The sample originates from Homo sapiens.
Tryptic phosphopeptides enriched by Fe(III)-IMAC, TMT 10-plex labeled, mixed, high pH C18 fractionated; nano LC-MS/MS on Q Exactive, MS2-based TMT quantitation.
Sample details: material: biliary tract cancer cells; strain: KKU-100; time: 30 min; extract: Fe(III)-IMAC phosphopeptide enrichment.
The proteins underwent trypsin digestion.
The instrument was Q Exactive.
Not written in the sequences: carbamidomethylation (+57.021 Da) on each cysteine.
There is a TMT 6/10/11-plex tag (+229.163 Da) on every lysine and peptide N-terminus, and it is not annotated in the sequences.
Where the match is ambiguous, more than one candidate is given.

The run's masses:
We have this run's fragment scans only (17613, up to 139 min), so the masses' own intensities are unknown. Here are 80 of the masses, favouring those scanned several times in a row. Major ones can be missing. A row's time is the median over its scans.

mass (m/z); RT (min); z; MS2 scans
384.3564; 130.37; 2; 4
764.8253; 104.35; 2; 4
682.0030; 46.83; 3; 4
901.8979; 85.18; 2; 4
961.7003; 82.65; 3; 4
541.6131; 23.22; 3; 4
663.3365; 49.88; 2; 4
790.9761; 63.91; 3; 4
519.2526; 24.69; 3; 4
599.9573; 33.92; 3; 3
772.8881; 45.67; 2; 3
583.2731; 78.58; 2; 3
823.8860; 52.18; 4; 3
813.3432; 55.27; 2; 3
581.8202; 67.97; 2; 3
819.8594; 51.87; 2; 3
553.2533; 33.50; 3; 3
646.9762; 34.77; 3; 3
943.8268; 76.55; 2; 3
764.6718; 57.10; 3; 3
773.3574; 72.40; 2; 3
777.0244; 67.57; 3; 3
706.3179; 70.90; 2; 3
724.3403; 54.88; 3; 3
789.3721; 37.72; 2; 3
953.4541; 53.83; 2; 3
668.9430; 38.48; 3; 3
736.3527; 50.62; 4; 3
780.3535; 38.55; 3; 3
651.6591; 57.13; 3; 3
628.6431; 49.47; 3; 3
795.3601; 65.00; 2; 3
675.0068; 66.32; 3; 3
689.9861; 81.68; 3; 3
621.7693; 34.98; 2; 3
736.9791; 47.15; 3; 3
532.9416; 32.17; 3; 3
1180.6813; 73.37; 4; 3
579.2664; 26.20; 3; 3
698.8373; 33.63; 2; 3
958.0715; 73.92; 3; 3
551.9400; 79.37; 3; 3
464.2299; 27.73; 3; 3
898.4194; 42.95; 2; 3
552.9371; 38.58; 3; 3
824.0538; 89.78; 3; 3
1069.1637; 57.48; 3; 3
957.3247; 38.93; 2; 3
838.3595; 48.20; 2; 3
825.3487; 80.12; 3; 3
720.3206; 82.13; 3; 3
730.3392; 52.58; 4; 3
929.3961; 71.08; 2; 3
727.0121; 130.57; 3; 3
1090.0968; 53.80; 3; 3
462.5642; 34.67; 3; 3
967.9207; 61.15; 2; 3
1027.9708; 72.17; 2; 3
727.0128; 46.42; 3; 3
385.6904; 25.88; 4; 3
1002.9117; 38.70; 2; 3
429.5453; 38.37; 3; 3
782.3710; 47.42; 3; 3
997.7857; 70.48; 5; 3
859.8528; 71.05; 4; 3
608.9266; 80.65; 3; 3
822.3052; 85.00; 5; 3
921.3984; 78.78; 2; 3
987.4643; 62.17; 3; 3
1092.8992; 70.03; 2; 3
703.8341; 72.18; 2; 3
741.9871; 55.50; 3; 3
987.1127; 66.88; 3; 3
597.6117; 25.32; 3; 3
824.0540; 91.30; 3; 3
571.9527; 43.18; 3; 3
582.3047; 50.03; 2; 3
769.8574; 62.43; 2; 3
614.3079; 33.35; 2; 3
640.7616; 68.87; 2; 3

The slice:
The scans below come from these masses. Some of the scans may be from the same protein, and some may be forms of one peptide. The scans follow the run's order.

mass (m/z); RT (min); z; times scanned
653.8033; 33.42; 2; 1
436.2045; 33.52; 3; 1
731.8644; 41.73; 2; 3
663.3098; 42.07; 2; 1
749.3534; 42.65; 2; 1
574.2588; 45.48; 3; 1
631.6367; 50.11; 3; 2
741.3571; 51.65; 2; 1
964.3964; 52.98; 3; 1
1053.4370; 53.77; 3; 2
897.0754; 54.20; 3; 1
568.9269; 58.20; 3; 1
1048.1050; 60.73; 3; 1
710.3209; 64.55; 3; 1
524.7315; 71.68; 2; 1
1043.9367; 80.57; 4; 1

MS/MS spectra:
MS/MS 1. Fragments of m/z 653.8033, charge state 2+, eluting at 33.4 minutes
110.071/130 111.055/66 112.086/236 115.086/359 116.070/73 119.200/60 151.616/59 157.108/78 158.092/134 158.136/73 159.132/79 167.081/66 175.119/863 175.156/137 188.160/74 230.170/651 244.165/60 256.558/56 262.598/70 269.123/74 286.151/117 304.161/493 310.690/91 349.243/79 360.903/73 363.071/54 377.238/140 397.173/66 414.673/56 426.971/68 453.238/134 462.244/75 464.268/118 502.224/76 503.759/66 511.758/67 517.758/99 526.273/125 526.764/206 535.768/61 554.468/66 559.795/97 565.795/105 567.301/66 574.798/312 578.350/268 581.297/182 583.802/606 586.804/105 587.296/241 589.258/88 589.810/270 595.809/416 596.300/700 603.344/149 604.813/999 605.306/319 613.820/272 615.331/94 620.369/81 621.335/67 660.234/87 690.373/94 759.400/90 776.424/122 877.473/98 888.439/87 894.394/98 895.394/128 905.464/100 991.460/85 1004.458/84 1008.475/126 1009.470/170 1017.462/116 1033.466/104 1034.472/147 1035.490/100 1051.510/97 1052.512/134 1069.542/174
Assignment: FSRSS[Phospho]EER
P(correct): 0.85
Not ruled out: FSRS[Phospho]SEER [0.15]
Peak identities (top candidate):
Imm-R-NH3: 112.086
y1-H2O: 157.108
y1-NH3: 158.092
y1: 175.119
cleaved tag: 230.170
y2-H2O: 286.151
y2: 304.161
a1: 349.243
b1: 377.238
b6-H3PO4 2+: 453.238
b2: 464.268
b6 2+: 502.224
b7-H3PO4 2+: 517.758
y5-H3PO4: 589.258
b3-NH3: 603.344
parent-H3PO4 2+: 604.813
b3: 620.369
b4-NH3: 690.373
b5-H3PO4: 776.424
b6-H3PO4: 905.464

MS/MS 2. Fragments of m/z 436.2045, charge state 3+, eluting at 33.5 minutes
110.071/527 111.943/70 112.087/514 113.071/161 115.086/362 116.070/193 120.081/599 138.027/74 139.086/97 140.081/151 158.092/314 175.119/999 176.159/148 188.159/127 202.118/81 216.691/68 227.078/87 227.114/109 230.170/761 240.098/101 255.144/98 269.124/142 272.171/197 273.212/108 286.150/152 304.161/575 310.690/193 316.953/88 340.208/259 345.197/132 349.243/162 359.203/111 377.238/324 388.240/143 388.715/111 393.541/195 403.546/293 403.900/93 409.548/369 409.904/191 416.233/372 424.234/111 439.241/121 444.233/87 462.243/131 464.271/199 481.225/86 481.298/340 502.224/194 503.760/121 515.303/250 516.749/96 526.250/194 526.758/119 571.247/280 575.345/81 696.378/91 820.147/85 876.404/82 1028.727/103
Same neutral mass as scan 1, at another charge and at about the same time. A modification may sit on another residue here, which would move the fragments between the two sites. Shared peaks include scan 1's b1, b2, b6 2+, y1 and y2.
Assignment: FSRS[Phospho]SEER
P(correct): 0.75
Not ruled out: FSRSS[Phospho]EER [0.20]
Peak identities (top candidate):
Imm-R-NH3: 112.087
Imm-F: 120.081
y1-NH3: 158.092
y1: 175.119
cleaved tag: 230.170
y2-H2O: 286.150
y2: 304.161
b3 2+: 310.690
b4-H3PO4 2+: 345.197
a1: 349.243
b1: 377.238
b5-H3PO4 2+: 388.715
parent-H3PO4 3+: 403.546
b2: 464.271
b6 2+: 502.224

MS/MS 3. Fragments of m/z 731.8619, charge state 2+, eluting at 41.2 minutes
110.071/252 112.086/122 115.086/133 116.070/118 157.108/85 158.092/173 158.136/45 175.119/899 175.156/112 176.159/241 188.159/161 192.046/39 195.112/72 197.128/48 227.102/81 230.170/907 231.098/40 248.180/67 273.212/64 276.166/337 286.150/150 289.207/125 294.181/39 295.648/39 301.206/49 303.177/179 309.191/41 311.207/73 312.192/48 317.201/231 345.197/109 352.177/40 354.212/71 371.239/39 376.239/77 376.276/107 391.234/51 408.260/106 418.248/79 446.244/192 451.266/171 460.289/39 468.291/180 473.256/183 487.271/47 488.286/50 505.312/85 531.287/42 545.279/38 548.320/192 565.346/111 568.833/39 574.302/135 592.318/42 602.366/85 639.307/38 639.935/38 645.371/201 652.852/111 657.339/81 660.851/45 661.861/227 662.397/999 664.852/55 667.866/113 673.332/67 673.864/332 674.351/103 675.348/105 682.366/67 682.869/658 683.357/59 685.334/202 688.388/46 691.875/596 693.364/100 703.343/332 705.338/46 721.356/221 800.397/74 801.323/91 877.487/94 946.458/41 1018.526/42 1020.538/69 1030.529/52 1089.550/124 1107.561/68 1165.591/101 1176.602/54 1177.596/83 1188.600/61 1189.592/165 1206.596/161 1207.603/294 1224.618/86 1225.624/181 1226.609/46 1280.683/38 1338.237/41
Assignment: SSS[Phospho]TEPPPPVR
P(correct): 0.60
Not ruled out: SSST[Phospho]EPPPPVR [0.20]; SS[Phospho]STEPPPPVR [0.20]
Peak identities (top candidate):
Imm-R-NH3: 112.086
y1-H2O: 157.108
y1-NH3: 158.092
y1: 175.119
cleaved tag: 230.170
a1: 289.207
internal PPV: 294.181
b1: 317.201
y3-NH3: 354.212
y3: 371.239
a2: 376.239
internal PPPV: 391.234
y4-NH3: 451.266
y4: 468.291
b3-H3PO4: 473.256
internal PPPPV: 488.286
y5-NH3: 548.320
y5: 565.346
b4-H3PO4: 574.302
y6-NH3: 645.371
y6: 662.397
parent-H3PO4 2+: 682.869
b5-H3PO4: 703.343
b6-H3PO4: 800.397
b5: 801.323

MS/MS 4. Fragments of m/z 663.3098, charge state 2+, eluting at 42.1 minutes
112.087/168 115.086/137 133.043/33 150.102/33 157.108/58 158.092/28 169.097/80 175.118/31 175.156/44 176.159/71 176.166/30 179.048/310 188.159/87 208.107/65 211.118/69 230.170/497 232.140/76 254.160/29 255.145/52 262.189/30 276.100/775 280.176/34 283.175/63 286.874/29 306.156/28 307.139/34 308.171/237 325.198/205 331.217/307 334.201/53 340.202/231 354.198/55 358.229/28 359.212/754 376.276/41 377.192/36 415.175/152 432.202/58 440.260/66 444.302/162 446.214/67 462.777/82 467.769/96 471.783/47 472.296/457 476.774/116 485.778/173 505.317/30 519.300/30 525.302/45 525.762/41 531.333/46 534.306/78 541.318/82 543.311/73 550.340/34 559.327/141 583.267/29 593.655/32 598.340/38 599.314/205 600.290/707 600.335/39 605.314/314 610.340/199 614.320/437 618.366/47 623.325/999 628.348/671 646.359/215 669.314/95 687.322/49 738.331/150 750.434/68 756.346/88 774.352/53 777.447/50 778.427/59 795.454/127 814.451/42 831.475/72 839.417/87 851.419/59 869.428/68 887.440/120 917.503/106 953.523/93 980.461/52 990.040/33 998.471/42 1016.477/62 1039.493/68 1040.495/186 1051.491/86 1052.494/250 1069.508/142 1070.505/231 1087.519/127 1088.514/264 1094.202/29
Assignment: EISS[Phospho]PARPC
P(correct): 0.90
Not ruled out: EIS[Phospho]SPARPC [0.05]
Peak identities (top candidate):
Imm-R-NH3: 112.087
Imm-C(cam): 133.043
internal PA: 169.097
y1: 179.048
cleaved tag: 230.170
internal RP: 254.160
y2: 276.100
internal PAR: 325.198
a1: 331.217
b1: 359.212
y3-NH3: 415.175
y3: 432.202
a2: 444.302
b2: 472.296
b7-H3PO4 2+: 476.774
b8-H3PO4 2+: 525.302
b7 2+: 525.762
a3: 531.333
b3-H2O: 541.318
b3: 559.327
y5-NH3: 583.267
y5: 600.290
parent-H3PO4 2+: 614.320
b4-H3PO4: 628.348
y6-H3PO4: 669.314
y7-H3PO4: 756.346
y8-H3PO4: 869.428

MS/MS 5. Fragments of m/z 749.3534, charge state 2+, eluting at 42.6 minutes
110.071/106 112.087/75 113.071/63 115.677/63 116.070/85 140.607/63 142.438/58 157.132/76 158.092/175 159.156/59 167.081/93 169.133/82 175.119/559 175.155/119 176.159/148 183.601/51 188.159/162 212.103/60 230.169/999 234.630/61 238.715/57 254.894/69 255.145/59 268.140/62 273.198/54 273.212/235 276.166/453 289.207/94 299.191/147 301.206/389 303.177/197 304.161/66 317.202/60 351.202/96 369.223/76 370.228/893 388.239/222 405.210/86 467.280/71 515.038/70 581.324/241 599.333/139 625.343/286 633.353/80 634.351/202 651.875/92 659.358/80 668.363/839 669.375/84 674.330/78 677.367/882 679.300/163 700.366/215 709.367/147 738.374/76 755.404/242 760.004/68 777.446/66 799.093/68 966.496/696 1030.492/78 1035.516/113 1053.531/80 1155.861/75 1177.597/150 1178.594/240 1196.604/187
Assignment: AS[Phospho]PNPVAM[Oxidation]ETR
P(correct): 0.99
Peak identities:
Imm-R-NH3: 112.087
y1-NH3: 158.092
y1: 175.119
cleaved tag: 230.169
a1: 273.212
y2: 276.166
b1: 301.206
b2-H3PO4: 370.228
y3: 405.210
b3-H3PO4: 467.280
b4-H3PO4: 581.324
b4: 679.300
parent-H3PO4 2+: 700.366
y7-CH4SO: 755.404
b6-H3PO4: 777.446
y9-CH4SO: 966.496
y9: 1030.492

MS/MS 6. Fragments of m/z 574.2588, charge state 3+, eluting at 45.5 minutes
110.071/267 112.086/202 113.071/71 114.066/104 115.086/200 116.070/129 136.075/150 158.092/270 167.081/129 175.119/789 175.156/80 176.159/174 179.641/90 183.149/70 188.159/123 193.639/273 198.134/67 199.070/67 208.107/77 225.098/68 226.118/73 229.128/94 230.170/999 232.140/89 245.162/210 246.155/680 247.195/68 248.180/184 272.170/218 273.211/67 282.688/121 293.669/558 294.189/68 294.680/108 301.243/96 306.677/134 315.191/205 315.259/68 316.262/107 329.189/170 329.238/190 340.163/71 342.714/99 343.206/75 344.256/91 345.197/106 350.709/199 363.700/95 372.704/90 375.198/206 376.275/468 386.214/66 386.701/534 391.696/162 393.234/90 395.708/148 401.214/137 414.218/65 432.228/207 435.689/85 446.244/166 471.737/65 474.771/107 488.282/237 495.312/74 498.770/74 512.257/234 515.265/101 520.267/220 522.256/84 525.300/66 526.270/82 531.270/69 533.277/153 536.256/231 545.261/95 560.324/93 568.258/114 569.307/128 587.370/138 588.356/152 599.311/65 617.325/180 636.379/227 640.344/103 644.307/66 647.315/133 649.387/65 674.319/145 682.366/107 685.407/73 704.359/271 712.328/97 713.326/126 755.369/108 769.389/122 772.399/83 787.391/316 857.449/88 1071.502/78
Assignment: RMS[Phospho]ADM[Oxidation]SEIEAR
P(correct): 0.99
Peak identities:
Imm-R-NH3: 112.086
y1-NH3: 158.092
y1: 175.119
b1 2+: 193.639
y2-NH3: 229.128
cleaved tag: 230.170
y2: 246.155
b3-H3PO4 2+: 293.669
b4-H3PO4 2+: 329.189
y3: 375.198
b5-H3PO4 2+: 386.701
b5 2+: 435.689
y4: 488.282
parent-H2O 3+: 568.258
y5-H2O: 599.311
y5: 617.325
y6: 704.359
b5-H3PO4: 772.399
y7-CH4SO: 787.391

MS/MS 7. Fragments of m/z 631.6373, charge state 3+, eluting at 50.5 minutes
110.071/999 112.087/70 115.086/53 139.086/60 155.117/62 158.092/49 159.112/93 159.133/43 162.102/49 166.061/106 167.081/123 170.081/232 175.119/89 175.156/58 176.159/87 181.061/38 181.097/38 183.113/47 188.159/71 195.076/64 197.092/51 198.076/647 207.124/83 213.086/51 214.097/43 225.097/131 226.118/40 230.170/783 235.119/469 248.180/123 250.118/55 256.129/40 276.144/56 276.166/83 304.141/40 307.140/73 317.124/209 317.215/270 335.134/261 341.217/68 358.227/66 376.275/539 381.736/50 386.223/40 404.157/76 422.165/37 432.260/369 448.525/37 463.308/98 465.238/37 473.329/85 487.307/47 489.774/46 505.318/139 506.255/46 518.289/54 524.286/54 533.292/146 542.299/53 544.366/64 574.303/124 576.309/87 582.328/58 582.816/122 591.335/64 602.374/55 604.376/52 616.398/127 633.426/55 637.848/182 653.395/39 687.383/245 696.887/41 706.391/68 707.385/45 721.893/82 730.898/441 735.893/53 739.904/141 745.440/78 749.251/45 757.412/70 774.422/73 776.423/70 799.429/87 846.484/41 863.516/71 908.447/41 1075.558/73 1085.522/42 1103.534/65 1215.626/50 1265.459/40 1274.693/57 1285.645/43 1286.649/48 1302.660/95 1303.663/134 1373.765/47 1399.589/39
Assignment: none found

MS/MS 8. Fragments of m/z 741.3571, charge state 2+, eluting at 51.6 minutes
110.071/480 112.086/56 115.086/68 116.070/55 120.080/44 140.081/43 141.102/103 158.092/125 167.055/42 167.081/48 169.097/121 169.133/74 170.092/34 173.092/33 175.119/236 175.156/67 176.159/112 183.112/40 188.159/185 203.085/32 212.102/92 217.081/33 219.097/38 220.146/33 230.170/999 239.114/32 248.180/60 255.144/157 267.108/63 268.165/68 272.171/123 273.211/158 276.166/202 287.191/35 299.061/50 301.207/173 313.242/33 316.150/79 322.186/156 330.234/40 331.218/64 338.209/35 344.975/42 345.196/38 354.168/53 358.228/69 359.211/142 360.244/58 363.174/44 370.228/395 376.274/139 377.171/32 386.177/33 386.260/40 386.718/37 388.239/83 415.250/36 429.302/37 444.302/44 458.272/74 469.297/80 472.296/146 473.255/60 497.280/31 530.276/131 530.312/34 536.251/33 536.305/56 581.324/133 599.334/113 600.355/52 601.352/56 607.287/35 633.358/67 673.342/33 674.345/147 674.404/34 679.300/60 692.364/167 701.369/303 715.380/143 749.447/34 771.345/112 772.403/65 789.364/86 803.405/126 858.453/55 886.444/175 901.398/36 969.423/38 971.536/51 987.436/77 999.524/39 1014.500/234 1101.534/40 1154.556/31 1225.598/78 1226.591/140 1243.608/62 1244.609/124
Compared with scan 5, the neutral mass is about 15.99 Da lighter. Recurring here: that scan's b1, b4, y1 and y2. Moved by the same mass: that scan's y9 to 1014.500.
Assignment: AS[Phospho]PNPVAMETR
P(correct): 0.99
Peak identities:
Imm-R-NH3: 112.086
y1-NH3: 158.092
y1: 175.119
cleaved tag: 230.170
internal PVA: 268.165
a1: 273.211
y2: 276.166
b1: 301.207
b2-H3PO4: 370.228
y4: 536.251
b4-H3PO4: 581.324
y5: 607.287
b4: 679.300
parent-H3PO4 2+: 692.364
y7: 803.405
y9: 1014.500

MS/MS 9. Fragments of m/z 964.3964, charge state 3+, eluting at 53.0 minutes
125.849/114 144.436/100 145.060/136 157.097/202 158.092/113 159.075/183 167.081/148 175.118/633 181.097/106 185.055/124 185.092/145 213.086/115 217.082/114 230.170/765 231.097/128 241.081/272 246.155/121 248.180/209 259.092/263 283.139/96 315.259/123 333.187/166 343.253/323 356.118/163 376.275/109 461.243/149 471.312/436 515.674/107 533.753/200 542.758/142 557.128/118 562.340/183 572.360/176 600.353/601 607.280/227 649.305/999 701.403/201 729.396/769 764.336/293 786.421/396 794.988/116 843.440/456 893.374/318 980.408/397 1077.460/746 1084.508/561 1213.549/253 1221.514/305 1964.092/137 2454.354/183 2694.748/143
Assignment: LQEEGGGS[Phospho]DEEETGSPSEDGMQSAR
P(correct): 0.99
Peak identities:
internal GS: 145.060
internal SP-CO: 157.097
y1-NH3: 158.092
internal TG: 159.075
internal SP-H2O: 167.081
y1: 175.118
internal SP: 185.092
internal ET-H2O: 213.086
internal SE: 217.082
cleaved tag: 230.170
internal ET: 231.097
internal EE-H2O: 241.081
y2: 246.155
internal EE: 259.092
a1: 315.259
y3: 333.187
b1: 343.253
y4: 461.243
b2: 471.312
a3: 572.360
b3: 600.353
y6: 649.305
a4: 701.403
b4: 729.396
y7: 764.336
b5: 786.421
b6: 843.440
y8: 893.374
y9: 980.408
y10: 1077.460
b9-H3PO4: 1084.508
b10-H3PO4: 1213.549
y12: 1221.514

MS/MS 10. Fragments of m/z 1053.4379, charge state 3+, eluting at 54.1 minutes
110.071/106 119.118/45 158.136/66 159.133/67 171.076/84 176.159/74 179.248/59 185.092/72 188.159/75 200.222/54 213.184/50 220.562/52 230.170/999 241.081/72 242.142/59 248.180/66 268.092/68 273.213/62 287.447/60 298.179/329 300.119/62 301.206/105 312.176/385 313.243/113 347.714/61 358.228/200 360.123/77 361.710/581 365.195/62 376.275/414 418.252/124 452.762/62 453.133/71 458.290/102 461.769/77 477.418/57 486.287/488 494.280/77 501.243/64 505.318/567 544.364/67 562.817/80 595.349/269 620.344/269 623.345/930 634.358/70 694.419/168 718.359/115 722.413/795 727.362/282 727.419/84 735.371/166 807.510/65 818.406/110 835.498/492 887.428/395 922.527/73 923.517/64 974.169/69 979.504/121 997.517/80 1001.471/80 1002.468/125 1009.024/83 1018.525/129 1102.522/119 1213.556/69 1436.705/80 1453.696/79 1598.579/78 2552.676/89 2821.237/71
Assignment: QQHVISTEEGDM[Oxidation]METNS[Phospho]T[Phospho]DDEK
P(correct): 0.55
Not ruled out: QQHVISTEEGDM[Oxidation]MET[Phospho]NST[Phospho]DDEK [0.30]; QQHVISTEEGDM[Oxidation]MET[Phospho]NS[Phospho]TDDEK [0.05]; QQHVISTEEGDMM[Oxidation]ET[Phospho]NS[Phospho]TDDEK [0.05]
Peak identities (top candidate):
Imm-H: 110.071
cleaved tag: 230.170
b3 2+: 312.176
b1: 358.228
b4 2+: 361.710
internal QHV: 365.195
y1: 376.275
b5 2+: 418.252
b6-H2O 2+: 452.762
a2: 458.290
b6 2+: 461.769
b2: 486.287
y2: 505.318
a3: 595.349
y3: 620.344
b3: 623.345
a4: 694.419
b4: 722.413
b11 2+: 727.362
y4: 735.371
y5-H3PO4: 818.406
b5: 835.498
b6: 922.527

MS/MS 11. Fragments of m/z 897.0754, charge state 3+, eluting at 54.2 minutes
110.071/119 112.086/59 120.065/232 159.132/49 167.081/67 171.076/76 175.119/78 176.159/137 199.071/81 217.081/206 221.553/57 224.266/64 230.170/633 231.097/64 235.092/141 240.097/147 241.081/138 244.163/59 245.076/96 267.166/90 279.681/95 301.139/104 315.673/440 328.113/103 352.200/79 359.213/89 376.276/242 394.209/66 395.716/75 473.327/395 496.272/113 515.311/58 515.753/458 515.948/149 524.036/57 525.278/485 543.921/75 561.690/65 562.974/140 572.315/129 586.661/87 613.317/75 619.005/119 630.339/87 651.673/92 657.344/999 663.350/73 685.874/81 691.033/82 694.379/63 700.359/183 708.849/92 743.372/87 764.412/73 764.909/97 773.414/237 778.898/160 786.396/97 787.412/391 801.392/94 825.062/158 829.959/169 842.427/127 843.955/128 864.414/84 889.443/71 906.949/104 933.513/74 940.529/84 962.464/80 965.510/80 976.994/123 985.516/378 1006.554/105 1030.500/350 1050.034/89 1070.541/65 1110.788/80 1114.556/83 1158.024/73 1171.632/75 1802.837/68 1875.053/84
Assignment: ERDTSPDKGELVS[Phospho]DEEEDT
P(correct): 0.99
Peak identities:
Imm-R-NH3: 112.086
y1: 120.065
y2-H2O: 217.081
cleaved tag: 230.170
y2: 235.092
b3 2+: 315.673
b1: 359.213
b2: 515.311
b7 2+: 515.753
b3-NH3: 613.317
b3: 630.339
b8-NH3 2+: 685.874
b8 2+: 694.379
b10-NH3 2+: 778.898
b10 2+: 787.412
b5-NH3: 801.392
b11 2+: 843.955
parent-H3PO4 3+: 864.414
b13 2+: 976.994
b14-H3PO4 2+: 985.516
b7: 1030.500
b15-H3PO4 2+: 1050.034
b16-H3PO4 2+: 1114.556

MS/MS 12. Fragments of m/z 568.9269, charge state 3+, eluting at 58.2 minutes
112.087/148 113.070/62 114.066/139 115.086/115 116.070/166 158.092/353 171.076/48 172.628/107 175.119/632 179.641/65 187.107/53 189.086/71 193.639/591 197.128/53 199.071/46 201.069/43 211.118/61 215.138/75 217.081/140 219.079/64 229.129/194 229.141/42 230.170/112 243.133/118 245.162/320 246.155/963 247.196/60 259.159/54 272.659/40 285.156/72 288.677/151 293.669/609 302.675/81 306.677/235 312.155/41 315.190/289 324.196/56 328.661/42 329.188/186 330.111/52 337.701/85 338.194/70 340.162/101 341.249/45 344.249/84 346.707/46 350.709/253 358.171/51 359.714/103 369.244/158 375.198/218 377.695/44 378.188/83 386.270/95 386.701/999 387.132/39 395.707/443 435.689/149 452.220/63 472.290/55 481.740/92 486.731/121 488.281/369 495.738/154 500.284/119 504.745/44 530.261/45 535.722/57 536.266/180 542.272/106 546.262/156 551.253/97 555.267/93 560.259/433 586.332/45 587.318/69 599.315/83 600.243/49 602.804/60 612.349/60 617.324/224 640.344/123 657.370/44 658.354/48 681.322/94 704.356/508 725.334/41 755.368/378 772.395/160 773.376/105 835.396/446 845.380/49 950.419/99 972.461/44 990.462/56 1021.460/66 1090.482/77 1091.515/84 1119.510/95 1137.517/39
Relative to scan 6, this peptide measures about 16.00 Da lighter. The peaks in common include scan 6's b1 2+, b5 2+, y1, y2, y3, y4, y5 and y6.
Assignment: RMS[Phospho]ADMSEIEAR
P(correct): 0.99
Peak identities:
Imm-R-NH3: 112.087
y1-NH3: 158.092
y1: 175.119
internal SE-CO: 189.086
b1 2+: 193.639
internal SE-H2O: 199.071
internal MS-H2O: 201.069
internal EI-CO: 215.138
internal SE: 217.081
internal MS: 219.079
y2-NH3: 229.129
cleaved tag: 230.170
internal EI: 243.133
y2: 246.155
b2 2+: 259.159
b3-H3PO4 2+: 293.669
b4-H3PO4 2+: 329.188
y3-NH3: 358.171
y3: 375.198
b1: 386.270
b5-H3PO4 2+: 386.701
b5 2+: 435.689
b6-H3PO4 2+: 452.220
y4: 488.281
b7-H3PO4 2+: 495.738
b2-NH3: 500.284
b7-H2O 2+: 535.722
parent-H3PO4 3+: 536.266
b8-H3PO4 2+: 560.259
b3-H3PO4: 586.332
y5-H2O: 599.315
b8-H2O 2+: 600.243
y5: 617.324
b4-H3PO4: 657.370
b10-H3PO4 2+: 681.322
y6: 704.356
b5-H3PO4: 772.395
y7: 835.396
y8: 950.419
b7-H3PO4: 990.462
y9: 1021.460
y10-H3PO4: 1090.482
b8-H3PO4: 1119.510

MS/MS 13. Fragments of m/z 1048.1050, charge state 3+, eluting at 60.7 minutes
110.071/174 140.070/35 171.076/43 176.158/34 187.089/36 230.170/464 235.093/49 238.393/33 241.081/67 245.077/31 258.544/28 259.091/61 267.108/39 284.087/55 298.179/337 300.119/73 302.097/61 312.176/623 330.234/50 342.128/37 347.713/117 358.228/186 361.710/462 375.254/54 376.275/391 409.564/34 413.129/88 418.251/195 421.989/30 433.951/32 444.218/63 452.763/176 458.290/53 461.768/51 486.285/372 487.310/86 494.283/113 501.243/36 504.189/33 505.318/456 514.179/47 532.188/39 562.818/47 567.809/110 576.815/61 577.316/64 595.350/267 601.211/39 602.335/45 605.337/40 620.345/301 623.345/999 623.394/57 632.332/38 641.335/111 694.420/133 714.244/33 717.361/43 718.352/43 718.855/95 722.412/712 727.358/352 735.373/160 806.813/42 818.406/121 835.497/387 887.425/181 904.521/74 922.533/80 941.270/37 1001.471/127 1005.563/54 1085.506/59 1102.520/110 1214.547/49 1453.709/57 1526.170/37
Assignment: QQHVISTEEGDMMETNS[Phospho]T[Phospho]DDEK
P(correct): 0.55
Not ruled out: QQHVISTEEGDMMET[Phospho]NST[Phospho]DDEK [0.35]
Peak identities (top candidate):
Imm-H: 110.071
cleaved tag: 230.170
internal EE-H2O: 241.081
internal DE: 245.077
internal EE: 259.091
internal EGD-H2O: 284.087
internal EGD: 302.097
b3 2+: 312.176
a1: 330.234
b1: 358.228
b4 2+: 361.710
y1: 376.275
b5 2+: 418.251
b6-H2O 2+: 452.763
a2: 458.290
b6 2+: 461.768
b2: 486.285
y2-H2O: 487.310
y2: 505.318
b8-H2O 2+: 567.809
b8 2+: 576.815
b8 2+ isotope: 577.316
a3: 595.350
y3-H2O: 602.335
b3-H2O: 605.337
y3: 620.345
b3: 623.345
b9-H2O 2+: 632.332
b9 2+: 641.335
a4: 694.420
y4-H2O: 717.361
b4: 722.412
b11 2+: 727.358
y4: 735.373
y5-H3PO4: 818.406
b5: 835.497
b6-H2O: 904.521
b6: 922.533
b7-H2O: 1005.563
b11: 1453.709

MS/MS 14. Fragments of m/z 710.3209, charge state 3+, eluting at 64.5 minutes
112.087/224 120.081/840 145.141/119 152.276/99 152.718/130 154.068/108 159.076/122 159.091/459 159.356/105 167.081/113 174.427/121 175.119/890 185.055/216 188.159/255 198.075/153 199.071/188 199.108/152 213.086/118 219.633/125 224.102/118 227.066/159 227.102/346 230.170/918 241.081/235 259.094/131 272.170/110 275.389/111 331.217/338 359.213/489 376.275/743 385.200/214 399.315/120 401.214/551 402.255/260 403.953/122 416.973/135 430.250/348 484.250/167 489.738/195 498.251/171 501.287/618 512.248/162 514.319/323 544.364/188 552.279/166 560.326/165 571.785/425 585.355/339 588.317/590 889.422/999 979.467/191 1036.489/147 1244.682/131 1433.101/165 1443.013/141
Assignment: EAASWDFPEERT[Phospho]PER
P(correct): 0.99
Peak identities:
Imm-R-NH3: 112.087
Imm-F: 120.081
internal AS: 159.076
Imm-W: 159.091
y1: 175.119
internal PE-CO: 199.108
internal PE: 227.102
cleaved tag: 230.170
internal EE-H2O: 241.081
internal EE: 259.094
a1: 331.217
b1: 359.213
y6-H3PO4 2+: 385.200
y3: 401.214
a2: 402.255
b2: 430.250
y4-H3PO4: 484.250
y8-H3PO4 2+: 498.251
b3: 501.287
internal PEER: 512.248
a4: 560.326
y9-H3PO4 2+: 571.785
b4: 588.317
b6: 889.422
b7: 1036.489

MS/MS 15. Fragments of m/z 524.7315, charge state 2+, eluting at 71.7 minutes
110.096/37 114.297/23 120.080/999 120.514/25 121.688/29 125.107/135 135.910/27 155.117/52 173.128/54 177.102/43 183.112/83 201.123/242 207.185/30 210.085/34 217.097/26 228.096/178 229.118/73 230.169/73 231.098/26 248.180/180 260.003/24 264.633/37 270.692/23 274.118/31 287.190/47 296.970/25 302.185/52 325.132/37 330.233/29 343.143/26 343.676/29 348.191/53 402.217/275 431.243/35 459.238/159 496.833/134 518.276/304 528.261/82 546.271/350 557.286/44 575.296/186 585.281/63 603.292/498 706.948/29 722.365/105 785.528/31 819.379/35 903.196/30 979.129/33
Assignment: GDGSGFS[Phospho]L
P(correct): 0.99
Peak identities:
Imm-F: 120.080
y2-H3PO4: 201.123
cleaved tag: 230.169
b1: 287.190
y3-H3PO4: 348.191
b2: 402.217
a3: 431.243
b3: 459.238
a4: 518.276
b4-H2O: 528.261
b4: 546.271
a5: 575.296
b5-H2O: 585.281
b5: 603.292
b7-H3PO4: 819.379

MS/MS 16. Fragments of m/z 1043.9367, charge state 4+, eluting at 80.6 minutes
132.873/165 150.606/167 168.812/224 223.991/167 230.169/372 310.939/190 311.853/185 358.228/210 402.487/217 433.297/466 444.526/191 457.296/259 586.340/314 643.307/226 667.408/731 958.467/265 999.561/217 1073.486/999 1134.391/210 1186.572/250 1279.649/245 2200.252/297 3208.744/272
Assignment: GAVENEEDLPELS[Phospho]DS[Phospho]GDEAAWEDEDDADLPHGK
P(correct): 0.90
Peak identities:
cleaved tag: 230.169
b2: 358.228
y2: 433.297
b3: 457.296
b4: 586.340
y4: 667.408
b7: 958.467
b8: 1073.486
b9: 1186.572

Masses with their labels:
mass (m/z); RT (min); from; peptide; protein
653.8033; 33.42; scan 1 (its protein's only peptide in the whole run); FSRSS[Phospho]EER (site uncertain); TATDN2 (rests on one peptide)
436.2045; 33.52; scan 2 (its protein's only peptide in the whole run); FSRS[Phospho]SEER (site uncertain); TATDN2 (rests on one peptide)
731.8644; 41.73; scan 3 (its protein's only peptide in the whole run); SSS[Phospho]TEPPPPVR (site uncertain); CPSF7 (rests on one peptide)
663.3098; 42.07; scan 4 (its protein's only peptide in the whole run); EISS[Phospho]PARPC (site uncertain); NFAT5 (rests on one peptide)
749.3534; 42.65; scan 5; AS[Phospho]PNPVAM[Oxidation]ETR; SAP130
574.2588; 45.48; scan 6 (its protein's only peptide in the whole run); RMS[Phospho]ADM[Oxidation]SEIEAR; MAP3K7 (rests on one peptide)
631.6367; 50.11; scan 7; not assigned; -
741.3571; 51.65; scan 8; AS[Phospho]PNPVAMETR; SAP130
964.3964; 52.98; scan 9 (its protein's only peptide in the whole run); LQEEGGGS[Phospho]DEEETGSPSEDGMQSAR; PWP1 (rests on one peptide)
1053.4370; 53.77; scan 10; QQHVISTEEGDM[Oxidation]METNS[Phospho]T[Phospho]DDEK (site uncertain); SAP130
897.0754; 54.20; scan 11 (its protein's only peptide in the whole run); ERDTSPDKGELVS[Phospho]DEEEDT; TBC1D2B (rests on one peptide)
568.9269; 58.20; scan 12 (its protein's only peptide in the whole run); RMS[Phospho]ADMSEIEAR; MAP3K7 (rests on one peptide)
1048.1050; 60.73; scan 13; QQHVISTEEGDMMETNS[Phospho]T[Phospho]DDEK (site uncertain); SAP130
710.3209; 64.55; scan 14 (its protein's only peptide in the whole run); EAASWDFPEERT[Phospho]PER; ARMC5 (rests on one peptide)
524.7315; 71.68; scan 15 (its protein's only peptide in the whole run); GDGSGFS[Phospho]L; PARD6A (rests on one peptide)
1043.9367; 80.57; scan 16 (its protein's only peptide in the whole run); GAVENEEDLPELS[Phospho]DS[Phospho]GDEAAWEDEDDADLPHGK; PRMT3 (rests on one peptide)

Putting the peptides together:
- Scans 5, 8, 10 and 13: 2 peptides of Histone deacetylase complex subunit SAP130 (SAP130, Q9H0E3). These scans cover residues 464-474 and 839-860 of its 1048 residues.